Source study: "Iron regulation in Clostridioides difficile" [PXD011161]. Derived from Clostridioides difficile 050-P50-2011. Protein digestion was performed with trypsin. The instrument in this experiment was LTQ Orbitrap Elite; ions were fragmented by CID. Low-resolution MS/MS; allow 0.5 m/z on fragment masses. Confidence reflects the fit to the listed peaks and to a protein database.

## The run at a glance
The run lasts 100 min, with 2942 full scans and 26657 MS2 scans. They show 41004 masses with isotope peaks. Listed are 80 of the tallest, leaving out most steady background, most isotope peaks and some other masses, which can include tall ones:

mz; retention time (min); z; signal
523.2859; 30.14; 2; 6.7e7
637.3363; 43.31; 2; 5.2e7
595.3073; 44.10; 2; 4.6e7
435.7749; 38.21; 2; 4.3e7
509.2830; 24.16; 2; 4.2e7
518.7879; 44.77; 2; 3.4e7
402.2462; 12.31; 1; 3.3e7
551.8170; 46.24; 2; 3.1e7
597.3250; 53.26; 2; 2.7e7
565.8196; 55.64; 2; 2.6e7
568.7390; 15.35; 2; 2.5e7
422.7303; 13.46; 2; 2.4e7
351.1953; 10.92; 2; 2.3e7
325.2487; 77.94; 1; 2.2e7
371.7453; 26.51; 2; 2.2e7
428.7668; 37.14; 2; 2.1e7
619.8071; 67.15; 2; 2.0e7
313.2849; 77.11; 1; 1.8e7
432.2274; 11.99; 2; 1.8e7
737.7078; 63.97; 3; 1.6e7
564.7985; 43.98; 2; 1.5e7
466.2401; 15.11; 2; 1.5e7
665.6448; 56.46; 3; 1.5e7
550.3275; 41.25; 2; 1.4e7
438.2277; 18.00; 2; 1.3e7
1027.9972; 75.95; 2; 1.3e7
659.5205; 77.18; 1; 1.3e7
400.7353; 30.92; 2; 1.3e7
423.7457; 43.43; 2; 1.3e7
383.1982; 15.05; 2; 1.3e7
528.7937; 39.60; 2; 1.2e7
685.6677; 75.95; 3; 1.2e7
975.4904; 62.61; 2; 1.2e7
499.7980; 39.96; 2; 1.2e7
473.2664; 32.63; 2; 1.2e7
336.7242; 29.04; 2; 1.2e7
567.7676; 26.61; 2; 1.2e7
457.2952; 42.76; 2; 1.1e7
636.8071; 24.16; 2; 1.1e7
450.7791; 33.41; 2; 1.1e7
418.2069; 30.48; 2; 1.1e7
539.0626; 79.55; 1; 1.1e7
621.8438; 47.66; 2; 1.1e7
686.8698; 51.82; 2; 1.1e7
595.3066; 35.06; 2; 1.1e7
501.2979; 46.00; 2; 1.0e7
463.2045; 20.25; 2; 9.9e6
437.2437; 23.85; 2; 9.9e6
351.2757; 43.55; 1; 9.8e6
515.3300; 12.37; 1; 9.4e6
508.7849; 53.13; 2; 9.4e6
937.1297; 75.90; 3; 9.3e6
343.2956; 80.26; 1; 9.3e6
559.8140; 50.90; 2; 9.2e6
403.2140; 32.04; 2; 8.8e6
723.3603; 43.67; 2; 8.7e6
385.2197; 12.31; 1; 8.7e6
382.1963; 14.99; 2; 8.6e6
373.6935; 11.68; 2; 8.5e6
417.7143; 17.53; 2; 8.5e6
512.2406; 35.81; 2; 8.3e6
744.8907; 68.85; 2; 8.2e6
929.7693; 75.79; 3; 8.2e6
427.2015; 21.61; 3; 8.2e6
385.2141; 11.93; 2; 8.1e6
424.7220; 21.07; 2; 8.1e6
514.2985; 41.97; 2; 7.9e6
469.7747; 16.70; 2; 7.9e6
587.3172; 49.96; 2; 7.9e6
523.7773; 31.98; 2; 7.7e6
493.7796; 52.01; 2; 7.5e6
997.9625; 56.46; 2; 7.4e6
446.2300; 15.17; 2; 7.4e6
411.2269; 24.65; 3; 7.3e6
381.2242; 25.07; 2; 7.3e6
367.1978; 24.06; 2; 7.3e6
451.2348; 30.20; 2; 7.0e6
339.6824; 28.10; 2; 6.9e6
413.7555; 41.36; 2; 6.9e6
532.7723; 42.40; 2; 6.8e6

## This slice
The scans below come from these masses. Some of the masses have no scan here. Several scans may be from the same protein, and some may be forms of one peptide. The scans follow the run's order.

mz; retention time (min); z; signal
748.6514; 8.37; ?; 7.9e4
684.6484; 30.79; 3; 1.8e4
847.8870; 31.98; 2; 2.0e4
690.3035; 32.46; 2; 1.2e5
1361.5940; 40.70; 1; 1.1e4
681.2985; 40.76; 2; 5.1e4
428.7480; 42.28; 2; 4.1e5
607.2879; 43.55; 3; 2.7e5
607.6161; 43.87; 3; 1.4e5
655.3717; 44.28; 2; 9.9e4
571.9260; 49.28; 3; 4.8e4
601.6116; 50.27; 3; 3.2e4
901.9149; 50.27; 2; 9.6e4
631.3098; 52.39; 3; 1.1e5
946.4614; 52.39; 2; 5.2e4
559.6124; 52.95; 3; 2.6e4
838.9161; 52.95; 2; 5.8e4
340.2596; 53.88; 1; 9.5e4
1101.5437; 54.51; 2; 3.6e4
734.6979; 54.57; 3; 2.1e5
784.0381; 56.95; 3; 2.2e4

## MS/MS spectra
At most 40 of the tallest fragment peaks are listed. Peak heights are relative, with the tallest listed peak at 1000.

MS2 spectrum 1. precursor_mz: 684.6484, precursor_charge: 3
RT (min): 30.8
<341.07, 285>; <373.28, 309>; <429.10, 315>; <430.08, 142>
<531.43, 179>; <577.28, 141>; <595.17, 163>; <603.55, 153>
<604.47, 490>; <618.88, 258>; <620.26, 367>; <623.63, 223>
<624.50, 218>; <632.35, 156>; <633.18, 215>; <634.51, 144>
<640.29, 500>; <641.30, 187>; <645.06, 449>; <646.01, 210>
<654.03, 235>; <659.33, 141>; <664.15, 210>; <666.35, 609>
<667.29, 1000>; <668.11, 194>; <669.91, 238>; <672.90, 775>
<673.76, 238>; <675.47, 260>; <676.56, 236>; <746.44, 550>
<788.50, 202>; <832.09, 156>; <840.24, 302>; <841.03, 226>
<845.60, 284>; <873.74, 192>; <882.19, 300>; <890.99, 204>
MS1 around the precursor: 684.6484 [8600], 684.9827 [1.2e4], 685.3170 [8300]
Interpretation: DNKSDDLTGNM[Oxidation]VSQGTTPR (90%)
Source protein: Coenzyme F420-0:L-glutamate ligase (BN1095_310042, A0A031WE94)
Matched peaks: y3 = 373.28 | y5 = 531.43 | b11^2 = 604.47 | y12^2 = 633.18 | b12-H2O^2 = 645.06 | b12^2 = 654.03 | y6 = 659.33 | b6 = 675.47 | y7 = 746.44 | b7 = 788.50 | b16^2 = 840.24 | y8 = 845.60 | b17-H2O^2 = 882.19 | b17^2 = 890.99

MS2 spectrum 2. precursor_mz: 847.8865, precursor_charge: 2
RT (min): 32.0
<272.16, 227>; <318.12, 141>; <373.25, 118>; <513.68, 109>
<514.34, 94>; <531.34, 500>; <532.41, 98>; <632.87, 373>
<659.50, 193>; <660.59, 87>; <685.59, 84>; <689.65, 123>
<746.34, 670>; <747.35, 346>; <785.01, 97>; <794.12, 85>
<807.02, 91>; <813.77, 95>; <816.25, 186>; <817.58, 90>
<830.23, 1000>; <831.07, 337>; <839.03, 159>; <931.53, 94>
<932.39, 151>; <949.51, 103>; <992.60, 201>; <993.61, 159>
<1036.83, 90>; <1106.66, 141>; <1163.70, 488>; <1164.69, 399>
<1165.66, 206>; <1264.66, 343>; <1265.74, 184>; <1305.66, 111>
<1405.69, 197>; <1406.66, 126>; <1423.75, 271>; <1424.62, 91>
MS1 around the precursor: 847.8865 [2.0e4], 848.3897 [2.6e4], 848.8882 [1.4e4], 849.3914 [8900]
Compared with scan 1, the neutral mass is about 357.16 Da lighter. The peaks in common include that scan's y3, y5, y6, y7 and y12^2. Moved by the same mass: that scan's b6 to 318.12 (b3 here).
Interpretation: SDDLTGNM[Oxidation]VSQGTTPR (99%)
Source protein: Coenzyme F420-0:L-glutamate ligase (BN1095_310042, A0A031WE94)
Matched peaks: y2 = 272.16 | b3 = 318.12 | y3 = 373.25 | b5-H2O or y5-NH3 = 514.34 | y5 = 531.34 | y12^2 = 632.87 | y6 = 659.50 | y6 iso1 = 660.59 | y13^2 = 689.65 | y7 = 746.34 | y7 iso1 = 747.35 | p-H2O^2 = 839.03 | b9-H2O = 931.53 | b9-NH3 = 932.39 | b9 = 949.51 | y9 = 992.60 | y9 iso1 = 993.61 | y10 = 1106.66 | y11 = 1163.70 | y11 iso1 = 1164.69 | y12 = 1264.66 | y12 iso1 = 1265.74 | b13-NH3 = 1305.66 | b14-H2O = 1405.69 | b14 = 1423.75 | b14 iso1 = 1424.62

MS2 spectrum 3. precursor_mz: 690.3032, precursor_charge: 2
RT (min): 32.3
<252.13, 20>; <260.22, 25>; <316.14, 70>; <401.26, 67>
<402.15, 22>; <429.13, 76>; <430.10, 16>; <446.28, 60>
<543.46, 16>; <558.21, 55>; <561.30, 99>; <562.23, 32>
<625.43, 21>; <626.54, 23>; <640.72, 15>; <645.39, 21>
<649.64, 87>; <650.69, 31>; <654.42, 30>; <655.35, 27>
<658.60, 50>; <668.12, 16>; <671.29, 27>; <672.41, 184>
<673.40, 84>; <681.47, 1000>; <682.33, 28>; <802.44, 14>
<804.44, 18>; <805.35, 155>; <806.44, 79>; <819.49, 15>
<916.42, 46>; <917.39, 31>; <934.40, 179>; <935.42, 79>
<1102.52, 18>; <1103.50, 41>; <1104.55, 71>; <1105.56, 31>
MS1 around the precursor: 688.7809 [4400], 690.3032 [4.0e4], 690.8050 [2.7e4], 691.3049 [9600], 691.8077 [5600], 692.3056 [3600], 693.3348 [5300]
Interpretation: QM[Oxidation]GLEDEN[Deamidated]GEIK (90%)
Source protein: Permease (CD630_27040, Q183D7)
Matched peaks: y2 = 260.22 | b3-NH3 = 316.14 | b4-NH3 = 429.13 | b4-NH3 iso1 = 430.10 | b5-NH3 = 558.21 | y5 = 561.30 | y5 iso1 = 562.23 | y6-H2O or b6-H2O = 672.41 | p-H2O^2 = 681.47 | y7 = 805.35 | y7 iso1 = 806.44 | y8 or b8 = 934.40 | b10-NH3 = 1103.50 | y10 = 1104.55 | y10 iso1 = 1105.56

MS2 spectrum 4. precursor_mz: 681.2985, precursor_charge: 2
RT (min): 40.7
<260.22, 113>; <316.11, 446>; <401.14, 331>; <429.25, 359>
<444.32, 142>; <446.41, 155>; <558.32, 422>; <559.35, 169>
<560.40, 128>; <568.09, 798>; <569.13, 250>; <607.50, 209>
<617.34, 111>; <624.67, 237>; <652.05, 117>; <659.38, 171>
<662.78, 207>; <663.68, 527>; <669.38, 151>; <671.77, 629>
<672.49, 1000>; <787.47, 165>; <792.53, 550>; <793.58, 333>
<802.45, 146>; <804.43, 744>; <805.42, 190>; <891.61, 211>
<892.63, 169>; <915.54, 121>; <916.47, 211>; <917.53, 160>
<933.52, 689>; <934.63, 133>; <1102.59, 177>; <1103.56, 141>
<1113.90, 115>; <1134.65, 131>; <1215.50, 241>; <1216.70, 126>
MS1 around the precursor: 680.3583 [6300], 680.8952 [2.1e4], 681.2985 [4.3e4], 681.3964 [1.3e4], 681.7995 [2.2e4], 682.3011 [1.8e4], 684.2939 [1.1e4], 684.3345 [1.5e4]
Interpretation: [Gln->pyro-Glu]-QM[Oxidation]GLEDENGEIK (99%)
Source protein: Permease (CD630_27040, Q183D7)
Matched peaks: y2 = 260.22 | b3 = 316.11 | b4 = 429.25 | y4 = 446.41 | b5 = 558.32 | b5 iso1 = 559.35 | y5 = 560.40 | p-H2O^2 = 672.49 | y7-NH3 = 787.47 | b7 = 802.45 | y7 = 804.43 | y7 iso1 = 805.42 | y8-H2O = 915.54 | b8 or y8-NH3 = 916.47 | y8 = 933.52 | y8 iso1 = 934.63 | b10 = 1102.59 | y10 = 1103.56 | b11 = 1215.50 | b11 iso1 = 1216.70

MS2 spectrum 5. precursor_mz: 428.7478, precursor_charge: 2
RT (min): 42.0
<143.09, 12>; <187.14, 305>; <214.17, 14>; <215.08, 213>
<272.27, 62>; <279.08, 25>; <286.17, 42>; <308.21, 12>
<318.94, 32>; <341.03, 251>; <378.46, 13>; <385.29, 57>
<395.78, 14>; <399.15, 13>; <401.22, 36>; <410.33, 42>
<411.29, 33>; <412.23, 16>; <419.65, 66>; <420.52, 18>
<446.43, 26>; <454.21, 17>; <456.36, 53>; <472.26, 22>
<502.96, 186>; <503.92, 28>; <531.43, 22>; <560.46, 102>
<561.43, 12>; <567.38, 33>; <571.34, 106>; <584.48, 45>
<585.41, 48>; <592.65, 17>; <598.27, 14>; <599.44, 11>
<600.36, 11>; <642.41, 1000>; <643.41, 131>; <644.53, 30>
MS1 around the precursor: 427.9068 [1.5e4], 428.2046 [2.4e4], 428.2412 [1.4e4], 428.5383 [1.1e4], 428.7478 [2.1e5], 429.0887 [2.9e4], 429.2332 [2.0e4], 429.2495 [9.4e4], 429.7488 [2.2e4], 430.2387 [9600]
Interpretation: TIADAIPR (99%)
Source protein: Permease (CD630_27040, Q183D7)
Matched peaks: a2 = 187.14 | b2 = 215.08 | y2 = 272.27 | b3 = 286.17 | y3 = 385.29 | b4 = 401.22 | y4 = 456.36 | b5 = 472.26 | b6-H2O = 567.38 | y5 = 571.34 | b6 = 585.41 | y6 = 642.41 | y6 iso1 = 643.41

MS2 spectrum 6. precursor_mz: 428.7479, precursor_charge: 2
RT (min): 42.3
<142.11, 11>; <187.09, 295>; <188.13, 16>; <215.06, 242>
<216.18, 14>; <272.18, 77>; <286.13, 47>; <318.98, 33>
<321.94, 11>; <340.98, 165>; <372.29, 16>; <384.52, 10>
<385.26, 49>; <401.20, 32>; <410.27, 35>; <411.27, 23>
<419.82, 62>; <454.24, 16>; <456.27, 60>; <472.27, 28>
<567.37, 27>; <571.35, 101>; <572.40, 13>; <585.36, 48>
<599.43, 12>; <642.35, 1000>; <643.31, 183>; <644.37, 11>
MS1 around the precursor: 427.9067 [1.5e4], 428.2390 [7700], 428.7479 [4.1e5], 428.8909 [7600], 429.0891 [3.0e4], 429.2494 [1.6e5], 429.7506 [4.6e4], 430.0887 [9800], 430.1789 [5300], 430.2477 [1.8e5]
Same precursor as scan 5 and at about the same time. Recurring here: that scan's b4, b5, b6, y2, y3, y4, y5 and y6.
Interpretation: TIADAIPR (99%)
Source protein: Permease (CD630_27040, Q183D7)
Matched peaks: a2 = 187.09 | b2 = 215.06 | y2 = 272.18 | b3 = 286.13 | y3 = 385.26 | b4 = 401.20 | p-H2O^2 = 419.82 | b5-H2O = 454.24 | y4 = 456.27 | b5 = 472.27 | b6-H2O = 567.37 | y5 = 571.35 | y5 iso1 = 572.40 | b6 = 585.36 | y6 = 642.35 | y6 iso1 = 643.31

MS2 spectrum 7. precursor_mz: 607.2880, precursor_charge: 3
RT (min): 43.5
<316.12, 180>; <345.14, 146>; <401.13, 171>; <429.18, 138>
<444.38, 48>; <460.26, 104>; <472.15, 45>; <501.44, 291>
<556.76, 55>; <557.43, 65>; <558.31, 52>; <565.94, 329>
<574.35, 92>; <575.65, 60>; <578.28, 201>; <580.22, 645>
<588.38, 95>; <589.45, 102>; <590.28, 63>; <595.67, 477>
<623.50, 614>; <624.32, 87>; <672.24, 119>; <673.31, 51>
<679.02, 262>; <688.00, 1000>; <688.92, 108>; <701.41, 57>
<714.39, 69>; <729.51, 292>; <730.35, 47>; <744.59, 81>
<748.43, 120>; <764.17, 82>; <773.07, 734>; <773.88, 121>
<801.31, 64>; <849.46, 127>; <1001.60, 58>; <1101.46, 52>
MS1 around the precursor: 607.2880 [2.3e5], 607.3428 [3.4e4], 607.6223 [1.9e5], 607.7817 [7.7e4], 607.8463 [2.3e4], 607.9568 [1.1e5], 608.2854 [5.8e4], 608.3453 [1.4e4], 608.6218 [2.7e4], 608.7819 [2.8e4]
Interpretation: QM[Oxidation]GLEDENGEIKDLGR (99%)
Source protein: Permease (CD630_27040, Q183D7)
Matched peaks: b3-NH3 = 316.12 | y3 = 345.14 | b4-NH3 = 429.18 | y8^2 = 444.38 | y4 = 460.26 | y9^2 = 501.44 | y10-H2O^2 = 556.76 | y10^2 = 565.94 | y5 = 588.38 | y11^2 = 623.50 | y12-H2O^2 = 679.02 | y12^2 = 688.00 | y6 = 701.41 | b13-H2O^2 = 729.51 | y13^2 = 744.59 | y14^2 = 773.07 | b7-H2O = 801.31 | y9 = 1001.60 | b10-H2O = 1101.46

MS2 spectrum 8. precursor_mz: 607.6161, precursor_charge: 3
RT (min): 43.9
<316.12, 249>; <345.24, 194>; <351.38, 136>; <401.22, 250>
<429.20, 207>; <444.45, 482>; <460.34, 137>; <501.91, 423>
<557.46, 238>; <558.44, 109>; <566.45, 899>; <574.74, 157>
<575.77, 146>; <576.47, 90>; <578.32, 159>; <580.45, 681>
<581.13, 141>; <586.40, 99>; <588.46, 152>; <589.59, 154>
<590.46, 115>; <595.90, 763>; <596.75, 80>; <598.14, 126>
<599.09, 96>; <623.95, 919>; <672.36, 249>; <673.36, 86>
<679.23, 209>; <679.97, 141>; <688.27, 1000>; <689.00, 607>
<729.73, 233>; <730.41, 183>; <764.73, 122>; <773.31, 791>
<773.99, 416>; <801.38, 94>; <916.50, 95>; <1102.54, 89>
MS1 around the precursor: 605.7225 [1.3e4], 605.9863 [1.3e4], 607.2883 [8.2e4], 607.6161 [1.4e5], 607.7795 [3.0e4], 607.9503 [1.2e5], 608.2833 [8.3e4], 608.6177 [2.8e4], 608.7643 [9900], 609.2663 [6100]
Against scan 7, this peptide measures about 0.98 Da heavier. The peaks in common include that scan's y3, y4, y5, y8^2, y9^2, y11^2, y12^2 and y14^2.
Interpretation: QM[Oxidation]GLEDEN[Deamidated]GEIKDLGR (95%)
Source protein: Permease (CD630_27040, Q183D7)
Matched peaks: b3-NH3 = 316.12 | y3 = 345.24 | y6^2 = 351.38 | b4-NH3 = 429.20 | y8^2 = 444.45 | y4 = 460.34 | y9^2 = 501.91 | y10^2 = 566.45 | y5 = 588.46 | y11^2 = 623.95 | b6-H2O or b12-H2O^2 = 672.36 | y12^2 = 688.27 | y14^2 = 773.31 | b7-H2O = 801.38

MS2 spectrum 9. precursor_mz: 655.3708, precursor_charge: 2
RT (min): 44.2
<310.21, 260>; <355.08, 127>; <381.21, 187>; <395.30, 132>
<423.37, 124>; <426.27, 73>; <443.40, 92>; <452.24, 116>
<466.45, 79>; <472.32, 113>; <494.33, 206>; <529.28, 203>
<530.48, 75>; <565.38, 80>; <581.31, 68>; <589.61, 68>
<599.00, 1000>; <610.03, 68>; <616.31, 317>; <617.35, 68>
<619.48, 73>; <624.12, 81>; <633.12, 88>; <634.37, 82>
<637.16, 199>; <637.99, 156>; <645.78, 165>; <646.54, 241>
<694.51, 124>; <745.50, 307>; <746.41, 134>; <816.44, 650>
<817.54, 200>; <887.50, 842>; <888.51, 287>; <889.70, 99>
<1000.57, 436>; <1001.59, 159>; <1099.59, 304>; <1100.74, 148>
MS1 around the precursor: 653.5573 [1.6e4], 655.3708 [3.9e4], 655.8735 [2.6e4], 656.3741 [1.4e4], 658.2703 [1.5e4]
Interpretation: IPVIAAESGPVEK (99%)
Source protein: ABC transporter sugar-family extracellular solute-binding protein (SAMEA1402366_02698, A0AB74R5S6)
Matched peaks: b3 = 310.21 | a4 = 395.30 | b4 = 423.37 | a5 = 466.45 | y4 = 472.32 | b5 = 494.33 | y5 = 529.28 | b6 = 565.38 | y12^2 = 599.00 | y6 = 616.31 | y6 iso1 = 617.35 | p-H2O^2 = 646.54 | b7 = 694.51 | y7 = 745.50 | y7 iso1 = 746.41 | y8 = 816.44 | y8 iso1 = 817.54 | y9 = 887.50 | y9 iso1 = 888.51 | y10 = 1000.57 | y10 iso1 = 1001.59 | y11 = 1099.59 | y11 iso1 = 1100.74

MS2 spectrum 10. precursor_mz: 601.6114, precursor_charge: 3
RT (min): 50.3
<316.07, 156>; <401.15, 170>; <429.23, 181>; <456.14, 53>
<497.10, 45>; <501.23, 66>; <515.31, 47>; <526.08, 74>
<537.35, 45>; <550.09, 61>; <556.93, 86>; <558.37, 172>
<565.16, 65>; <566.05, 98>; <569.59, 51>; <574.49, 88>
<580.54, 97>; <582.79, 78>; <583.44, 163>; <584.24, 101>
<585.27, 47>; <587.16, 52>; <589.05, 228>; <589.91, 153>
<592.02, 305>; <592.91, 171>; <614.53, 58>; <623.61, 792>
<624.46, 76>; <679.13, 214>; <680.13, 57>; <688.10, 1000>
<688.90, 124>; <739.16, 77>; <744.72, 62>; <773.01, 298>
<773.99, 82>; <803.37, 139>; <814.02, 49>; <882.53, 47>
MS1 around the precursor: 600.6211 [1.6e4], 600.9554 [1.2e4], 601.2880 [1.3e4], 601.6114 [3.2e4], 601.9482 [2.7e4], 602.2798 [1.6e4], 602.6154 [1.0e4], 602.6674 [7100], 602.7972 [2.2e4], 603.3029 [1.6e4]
Relative to scan 7, the neutral mass is about 17.03 Da lighter. Recurring here: that scan's y9^2, y10^2, y11^2, y12^2, y13^2 and y14^2.
Interpretation: [Gln->pyro-Glu]-QM[Oxidation]GLEDENGEIKDLGR (90%)
Source protein: Permease (CD630_27040, Q183D7)
Matched peaks: b3 = 316.07 | b4 = 429.23 | y9^2 = 501.23 | y10-H2O^2 = 556.93 | b5 = 558.37 | y10^2 = 566.05 | y11^2 = 623.61 | y12^2 = 688.10 | y13^2 = 744.72 | y14^2 = 773.01

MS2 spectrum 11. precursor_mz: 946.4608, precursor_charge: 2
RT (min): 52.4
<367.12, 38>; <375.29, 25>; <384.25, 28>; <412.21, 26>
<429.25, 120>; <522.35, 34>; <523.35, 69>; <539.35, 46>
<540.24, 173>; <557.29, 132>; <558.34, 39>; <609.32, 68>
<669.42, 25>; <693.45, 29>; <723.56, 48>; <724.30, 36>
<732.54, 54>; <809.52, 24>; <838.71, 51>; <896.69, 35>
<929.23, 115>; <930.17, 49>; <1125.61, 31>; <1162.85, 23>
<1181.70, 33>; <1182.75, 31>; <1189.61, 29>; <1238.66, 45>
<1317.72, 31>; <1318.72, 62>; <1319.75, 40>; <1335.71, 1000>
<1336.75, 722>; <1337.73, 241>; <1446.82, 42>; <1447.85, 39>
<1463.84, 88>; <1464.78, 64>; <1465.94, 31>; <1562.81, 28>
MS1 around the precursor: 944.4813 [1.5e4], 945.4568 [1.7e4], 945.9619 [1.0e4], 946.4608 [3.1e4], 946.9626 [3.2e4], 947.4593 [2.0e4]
Interpretation: TNNVQPGGNNSSLSFLDK (99%)
Source protein: Permease (CD630_27040, Q183D7)
Matched peaks: y3 = 375.29 | b4-NH3 = 412.21 | b4 = 429.25 | y4 = 522.35 | b5-H2O = 539.35 | b5-NH3 = 540.24 | b5 = 557.29 | b5 iso1 = 558.34 | y5 = 609.32 | b7-H2O = 693.45 | y14^2 = 732.54 | y7 = 809.52 | y11 = 1181.70 | y12 = 1238.66 | y13-H2O = 1317.72 | y13-NH3 = 1318.72 | y13-NH3 iso1 = 1319.75 | y13 = 1335.71 | y13 iso1 = 1336.75 | y14-NH3 = 1446.82 | y14-NH3 iso1 = 1447.85 | y14 = 1463.84 | y14 iso1 = 1464.78 | y15 = 1562.81

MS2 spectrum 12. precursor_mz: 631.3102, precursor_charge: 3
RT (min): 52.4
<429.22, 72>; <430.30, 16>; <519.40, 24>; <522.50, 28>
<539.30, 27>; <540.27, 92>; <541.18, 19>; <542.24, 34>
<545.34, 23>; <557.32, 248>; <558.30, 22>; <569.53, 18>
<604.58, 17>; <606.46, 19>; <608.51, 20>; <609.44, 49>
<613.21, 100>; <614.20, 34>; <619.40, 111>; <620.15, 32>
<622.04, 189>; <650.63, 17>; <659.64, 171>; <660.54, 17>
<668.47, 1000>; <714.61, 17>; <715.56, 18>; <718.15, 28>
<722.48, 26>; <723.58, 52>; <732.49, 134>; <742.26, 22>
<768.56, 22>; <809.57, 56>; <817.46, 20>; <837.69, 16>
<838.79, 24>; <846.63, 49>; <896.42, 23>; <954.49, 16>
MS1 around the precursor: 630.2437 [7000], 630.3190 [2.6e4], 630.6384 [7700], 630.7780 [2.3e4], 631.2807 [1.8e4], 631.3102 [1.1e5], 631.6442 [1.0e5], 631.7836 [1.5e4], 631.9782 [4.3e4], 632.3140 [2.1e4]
The same neutral mass as scan 11, in a different charge state and at about the same time. Recurring here: that scan's b4, b5, y4, y5, y7 and y14^2.
Interpretation: TNNVQPGGNNSSLSFLDK (99%)
Source protein: Permease (CD630_27040, Q183D7)
Matched peaks: b4 = 429.22 | b4 iso1 = 430.30 | y4 = 522.50 | b5-H2O = 539.30 | b5-NH3 = 540.27 | b5-NH3 iso1 = 541.18 | b5 = 557.32 | b5 iso1 = 558.30 | y5 = 609.44 | y12^2 = 620.15 | y13-H2O^2 = 659.64 | y13^2 = 668.47 | y6 = 722.48 | y14^2 = 732.49 | b8 = 768.56 | y7 = 809.57

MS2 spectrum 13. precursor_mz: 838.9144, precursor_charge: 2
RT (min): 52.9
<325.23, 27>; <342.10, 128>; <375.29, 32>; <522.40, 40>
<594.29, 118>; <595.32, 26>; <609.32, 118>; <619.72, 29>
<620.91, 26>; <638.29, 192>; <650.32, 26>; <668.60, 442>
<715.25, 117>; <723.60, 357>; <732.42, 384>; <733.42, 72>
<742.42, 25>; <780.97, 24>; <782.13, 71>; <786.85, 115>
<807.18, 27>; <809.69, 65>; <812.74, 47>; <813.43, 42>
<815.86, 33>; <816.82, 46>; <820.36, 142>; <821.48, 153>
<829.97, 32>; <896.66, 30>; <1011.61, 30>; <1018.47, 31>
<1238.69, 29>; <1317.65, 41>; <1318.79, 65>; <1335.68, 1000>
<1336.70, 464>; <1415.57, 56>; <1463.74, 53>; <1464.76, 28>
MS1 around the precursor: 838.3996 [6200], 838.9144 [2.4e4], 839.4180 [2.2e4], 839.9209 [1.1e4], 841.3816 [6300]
Against scan 11, this peptide measures about 215.09 Da lighter. Shared peaks include scan 11's y3, y4, y5, y7, y12, y13, y14 and y14^2. Moved by the same mass: that scan's b5 to 342.10 (b3 here).
Interpretation: NVQPGGNNSSLSFLDK (99%)
Source protein: Permease (CD630_27040, Q183D7)
Matched peaks: b3-NH3 = 325.23 | b3 = 342.10 | y3 = 375.29 | y4 = 522.40 | y5 = 609.32 | b7-NH3 = 650.32 | y13^2 = 668.60 | y14-H2O^2 = 723.60 | y14^2 = 732.42 | y15^2 = 782.13 | y7 = 809.69 | p-H2O^2 = 829.97 | y8 = 896.66 | y12 = 1238.69 | y13-H2O = 1317.65 | y13-NH3 = 1318.79 | y13 = 1335.68 | y13 iso1 = 1336.70 | b14 = 1415.57 | y14 = 1463.74 | y14 iso1 = 1464.76

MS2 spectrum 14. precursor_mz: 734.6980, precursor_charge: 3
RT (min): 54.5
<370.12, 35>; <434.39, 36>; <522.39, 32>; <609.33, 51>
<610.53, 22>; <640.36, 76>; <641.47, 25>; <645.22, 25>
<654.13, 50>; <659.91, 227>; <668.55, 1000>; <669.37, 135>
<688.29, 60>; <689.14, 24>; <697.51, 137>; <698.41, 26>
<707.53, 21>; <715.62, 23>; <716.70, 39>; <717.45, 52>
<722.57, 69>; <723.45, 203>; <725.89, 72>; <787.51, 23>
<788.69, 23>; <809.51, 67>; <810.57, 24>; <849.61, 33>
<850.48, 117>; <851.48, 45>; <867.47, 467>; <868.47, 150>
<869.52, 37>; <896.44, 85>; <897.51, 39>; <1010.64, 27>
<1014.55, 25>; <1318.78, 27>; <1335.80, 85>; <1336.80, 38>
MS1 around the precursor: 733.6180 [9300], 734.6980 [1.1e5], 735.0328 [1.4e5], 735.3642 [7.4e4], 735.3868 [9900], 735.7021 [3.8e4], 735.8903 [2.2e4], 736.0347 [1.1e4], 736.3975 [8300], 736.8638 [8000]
Compared with scan 12, this peptide measures about 310.16 Da heavier. Shared peaks include that scan's y4, y5, y6, y7 and y13^2. Moved by the same mass: that scan's b5 to 867.47 (b8 here).
Interpretation: VPNTNNVQPGGNNSSLSFLDK (90%)
Source protein: Permease (CD630_27040, Q183D7)
Matched peaks: y4 = 522.39 | y5 = 609.33 | y5 iso1 = 610.53 | b6 = 640.36 | b6 iso1 = 641.47 | y13^2 = 668.55 | b14^2 = 697.51 | y6 = 722.57 | y14-H2O^2 = 723.45 | y7 = 809.51 | y7 iso1 = 810.57 | b8-NH3 = 850.48 | b8-NH3 iso1 = 851.48 | b8 = 867.47 | b8 iso1 = 868.47 | y9 = 1010.64 | y13 = 1335.80 | y13 iso1 = 1336.80

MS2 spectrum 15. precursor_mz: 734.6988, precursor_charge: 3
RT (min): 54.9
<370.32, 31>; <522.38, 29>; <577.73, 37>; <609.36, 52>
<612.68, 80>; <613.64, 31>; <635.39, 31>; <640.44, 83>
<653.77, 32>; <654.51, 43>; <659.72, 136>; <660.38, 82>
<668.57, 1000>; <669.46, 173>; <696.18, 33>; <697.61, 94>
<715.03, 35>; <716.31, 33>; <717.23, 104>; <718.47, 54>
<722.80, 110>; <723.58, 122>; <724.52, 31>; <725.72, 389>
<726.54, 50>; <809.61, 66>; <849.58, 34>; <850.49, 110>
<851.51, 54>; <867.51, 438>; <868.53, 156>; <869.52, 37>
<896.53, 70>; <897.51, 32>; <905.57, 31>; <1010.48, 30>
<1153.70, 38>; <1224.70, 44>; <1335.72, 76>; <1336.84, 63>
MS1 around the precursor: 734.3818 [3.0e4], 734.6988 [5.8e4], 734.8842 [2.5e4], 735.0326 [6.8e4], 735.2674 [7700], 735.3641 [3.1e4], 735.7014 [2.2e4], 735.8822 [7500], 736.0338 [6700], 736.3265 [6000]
The same precursor as scan 14 and at about the same time. Recurring here: scan 14's b8, b14^2, y4, y5, y7, y9, y13 and y13^2.
Interpretation: VPNTNNVQPGGNNSSLSFLDK (90%)
Source protein: Permease (CD630_27040, Q183D7)
Matched peaks: y4 = 522.38 | y5 = 609.36 | b6 = 640.44 | y13-H2O^2 or y13-NH3^2 = 659.72 | y13^2 = 668.57 | b14^2 = 697.61 | y14-H2O^2 = 723.58 | y7 = 809.61 | b8-H2O = 849.58 | b8-NH3 = 850.49 | b8-NH3 iso1 = 851.51 | b8 = 867.51 | b8 iso1 = 868.53 | y8 = 896.53 | y8 iso1 = 897.51 | b18-H2O^2 = 905.57 | y9 = 1010.48 | y13 = 1335.72 | y13 iso1 = 1336.84

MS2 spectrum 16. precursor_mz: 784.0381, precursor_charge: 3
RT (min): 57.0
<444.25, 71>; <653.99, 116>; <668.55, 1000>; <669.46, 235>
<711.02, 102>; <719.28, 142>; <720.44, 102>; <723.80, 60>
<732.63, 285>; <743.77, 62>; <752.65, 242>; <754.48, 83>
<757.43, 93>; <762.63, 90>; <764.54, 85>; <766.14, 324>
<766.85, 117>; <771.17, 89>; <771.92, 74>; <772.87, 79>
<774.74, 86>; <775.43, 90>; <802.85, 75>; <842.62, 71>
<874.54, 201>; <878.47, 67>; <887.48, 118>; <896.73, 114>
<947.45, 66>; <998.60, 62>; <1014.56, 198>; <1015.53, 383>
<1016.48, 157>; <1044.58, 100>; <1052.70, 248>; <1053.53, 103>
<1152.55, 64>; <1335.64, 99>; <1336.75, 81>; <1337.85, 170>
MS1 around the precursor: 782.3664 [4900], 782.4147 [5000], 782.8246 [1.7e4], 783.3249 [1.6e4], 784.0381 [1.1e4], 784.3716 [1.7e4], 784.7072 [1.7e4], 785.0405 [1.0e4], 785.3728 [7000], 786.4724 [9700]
Interpretation: M[Oxidation]VPNTN[Deamidated]NVQPGGNNSSLSFLDK (20%); alternatively M[Oxidation]VPN[Deamidated]TNNVQPGGNNSSLSFLDK (20%); alternatively M[Oxidation]VPNTNN[Deamidated]VQPGGNNSSLSFLDK (15%); alternatively another sequence or form (45%)
Source protein: Permease (CD630_27040, Q183D7), if the peptide is right
Matched peaks (top candidate): b8^2 = 444.25 | y13^2 = 668.55 | y14^2 = 732.63 | b15-H2O^2 = 762.63 | y15-H2O^2 = 772.87 | y8-H2O = 878.47 | b8 = 887.48 | y17^2 or y8 = 896.73 | y18^2 = 947.45 | b9-NH3 = 998.60 | b9 = 1015.53 | b9 iso1 = 1016.48 | y20^2 = 1052.70 | b11-NH3 = 1152.55 | y13 = 1335.64 | y13 iso1 = 1336.75

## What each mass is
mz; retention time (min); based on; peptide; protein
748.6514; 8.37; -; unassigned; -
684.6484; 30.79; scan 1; DNKSDDLTGNM[Oxidation]VSQGTTPR; Coenzyme F420-0:L-glutamate ligase (A0A031WE94)
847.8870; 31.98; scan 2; SDDLTGNM[Oxidation]VSQGTTPR; Coenzyme F420-0:L-glutamate ligase (A0A031WE94)
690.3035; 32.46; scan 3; QM[Oxidation]GLEDEN[Deamidated]GEIK; Permease (Q183D7)
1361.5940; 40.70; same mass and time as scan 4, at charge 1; [Gln->pyro-Glu]-QM[Oxidation]GLEDENGEIK; Permease (Q183D7)
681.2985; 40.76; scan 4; [Gln->pyro-Glu]-QM[Oxidation]GLEDENGEIK; Permease (Q183D7)
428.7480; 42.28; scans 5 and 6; TIADAIPR; Permease (Q183D7)
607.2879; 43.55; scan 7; QM[Oxidation]GLEDENGEIKDLGR; Permease (Q183D7)
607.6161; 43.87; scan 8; QM[Oxidation]GLEDEN[Deamidated]GEIKDLGR; Permease (Q183D7)
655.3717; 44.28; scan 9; IPVIAAESGPVEK; ABC transporter sugar-family extracellular solute-binding protein (A0AB74R5S6)
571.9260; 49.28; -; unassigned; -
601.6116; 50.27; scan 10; [Gln->pyro-Glu]-QM[Oxidation]GLEDENGEIKDLGR; Permease (Q183D7)
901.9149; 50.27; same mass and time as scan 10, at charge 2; [Gln->pyro-Glu]-QM[Oxidation]GLEDENGEIKDLGR; Permease (Q183D7)
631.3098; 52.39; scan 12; TNNVQPGGNNSSLSFLDK; Permease (Q183D7)
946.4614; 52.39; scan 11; TNNVQPGGNNSSLSFLDK; Permease (Q183D7)
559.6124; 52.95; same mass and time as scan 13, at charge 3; NVQPGGNNSSLSFLDK; Permease (Q183D7)
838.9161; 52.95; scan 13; NVQPGGNNSSLSFLDK; Permease (Q183D7)
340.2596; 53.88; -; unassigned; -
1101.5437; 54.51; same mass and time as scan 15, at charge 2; VPNTNNVQPGGNNSSLSFLDK; Permease (Q183D7)
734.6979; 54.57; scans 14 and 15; VPNTNNVQPGGNNSSLSFLDK; Permease (Q183D7)
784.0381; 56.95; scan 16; M[Oxidation]VPNTN[Deamidated]NVQPGGNNSSLSFLDK (only a guess); Permease (Q183D7), if the peptide is right

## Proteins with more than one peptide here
- Scans 1 and 2: 2 peptides of Coenzyme F420-0:L-glutamate ligase (BN1095_310042, A0A031WE94). These scans cover residues 346-364 of its 399 residues.
- Scans 3, 4, 5, 6, 7, 8, 10, 11, 12, 13, 14 and 15: 6 peptides of Permease (CD630_27040, Q183D7). These scans cover residues 2-22, 140-147 and 283-298 of its 447 residues. Scan 16 may belong here too.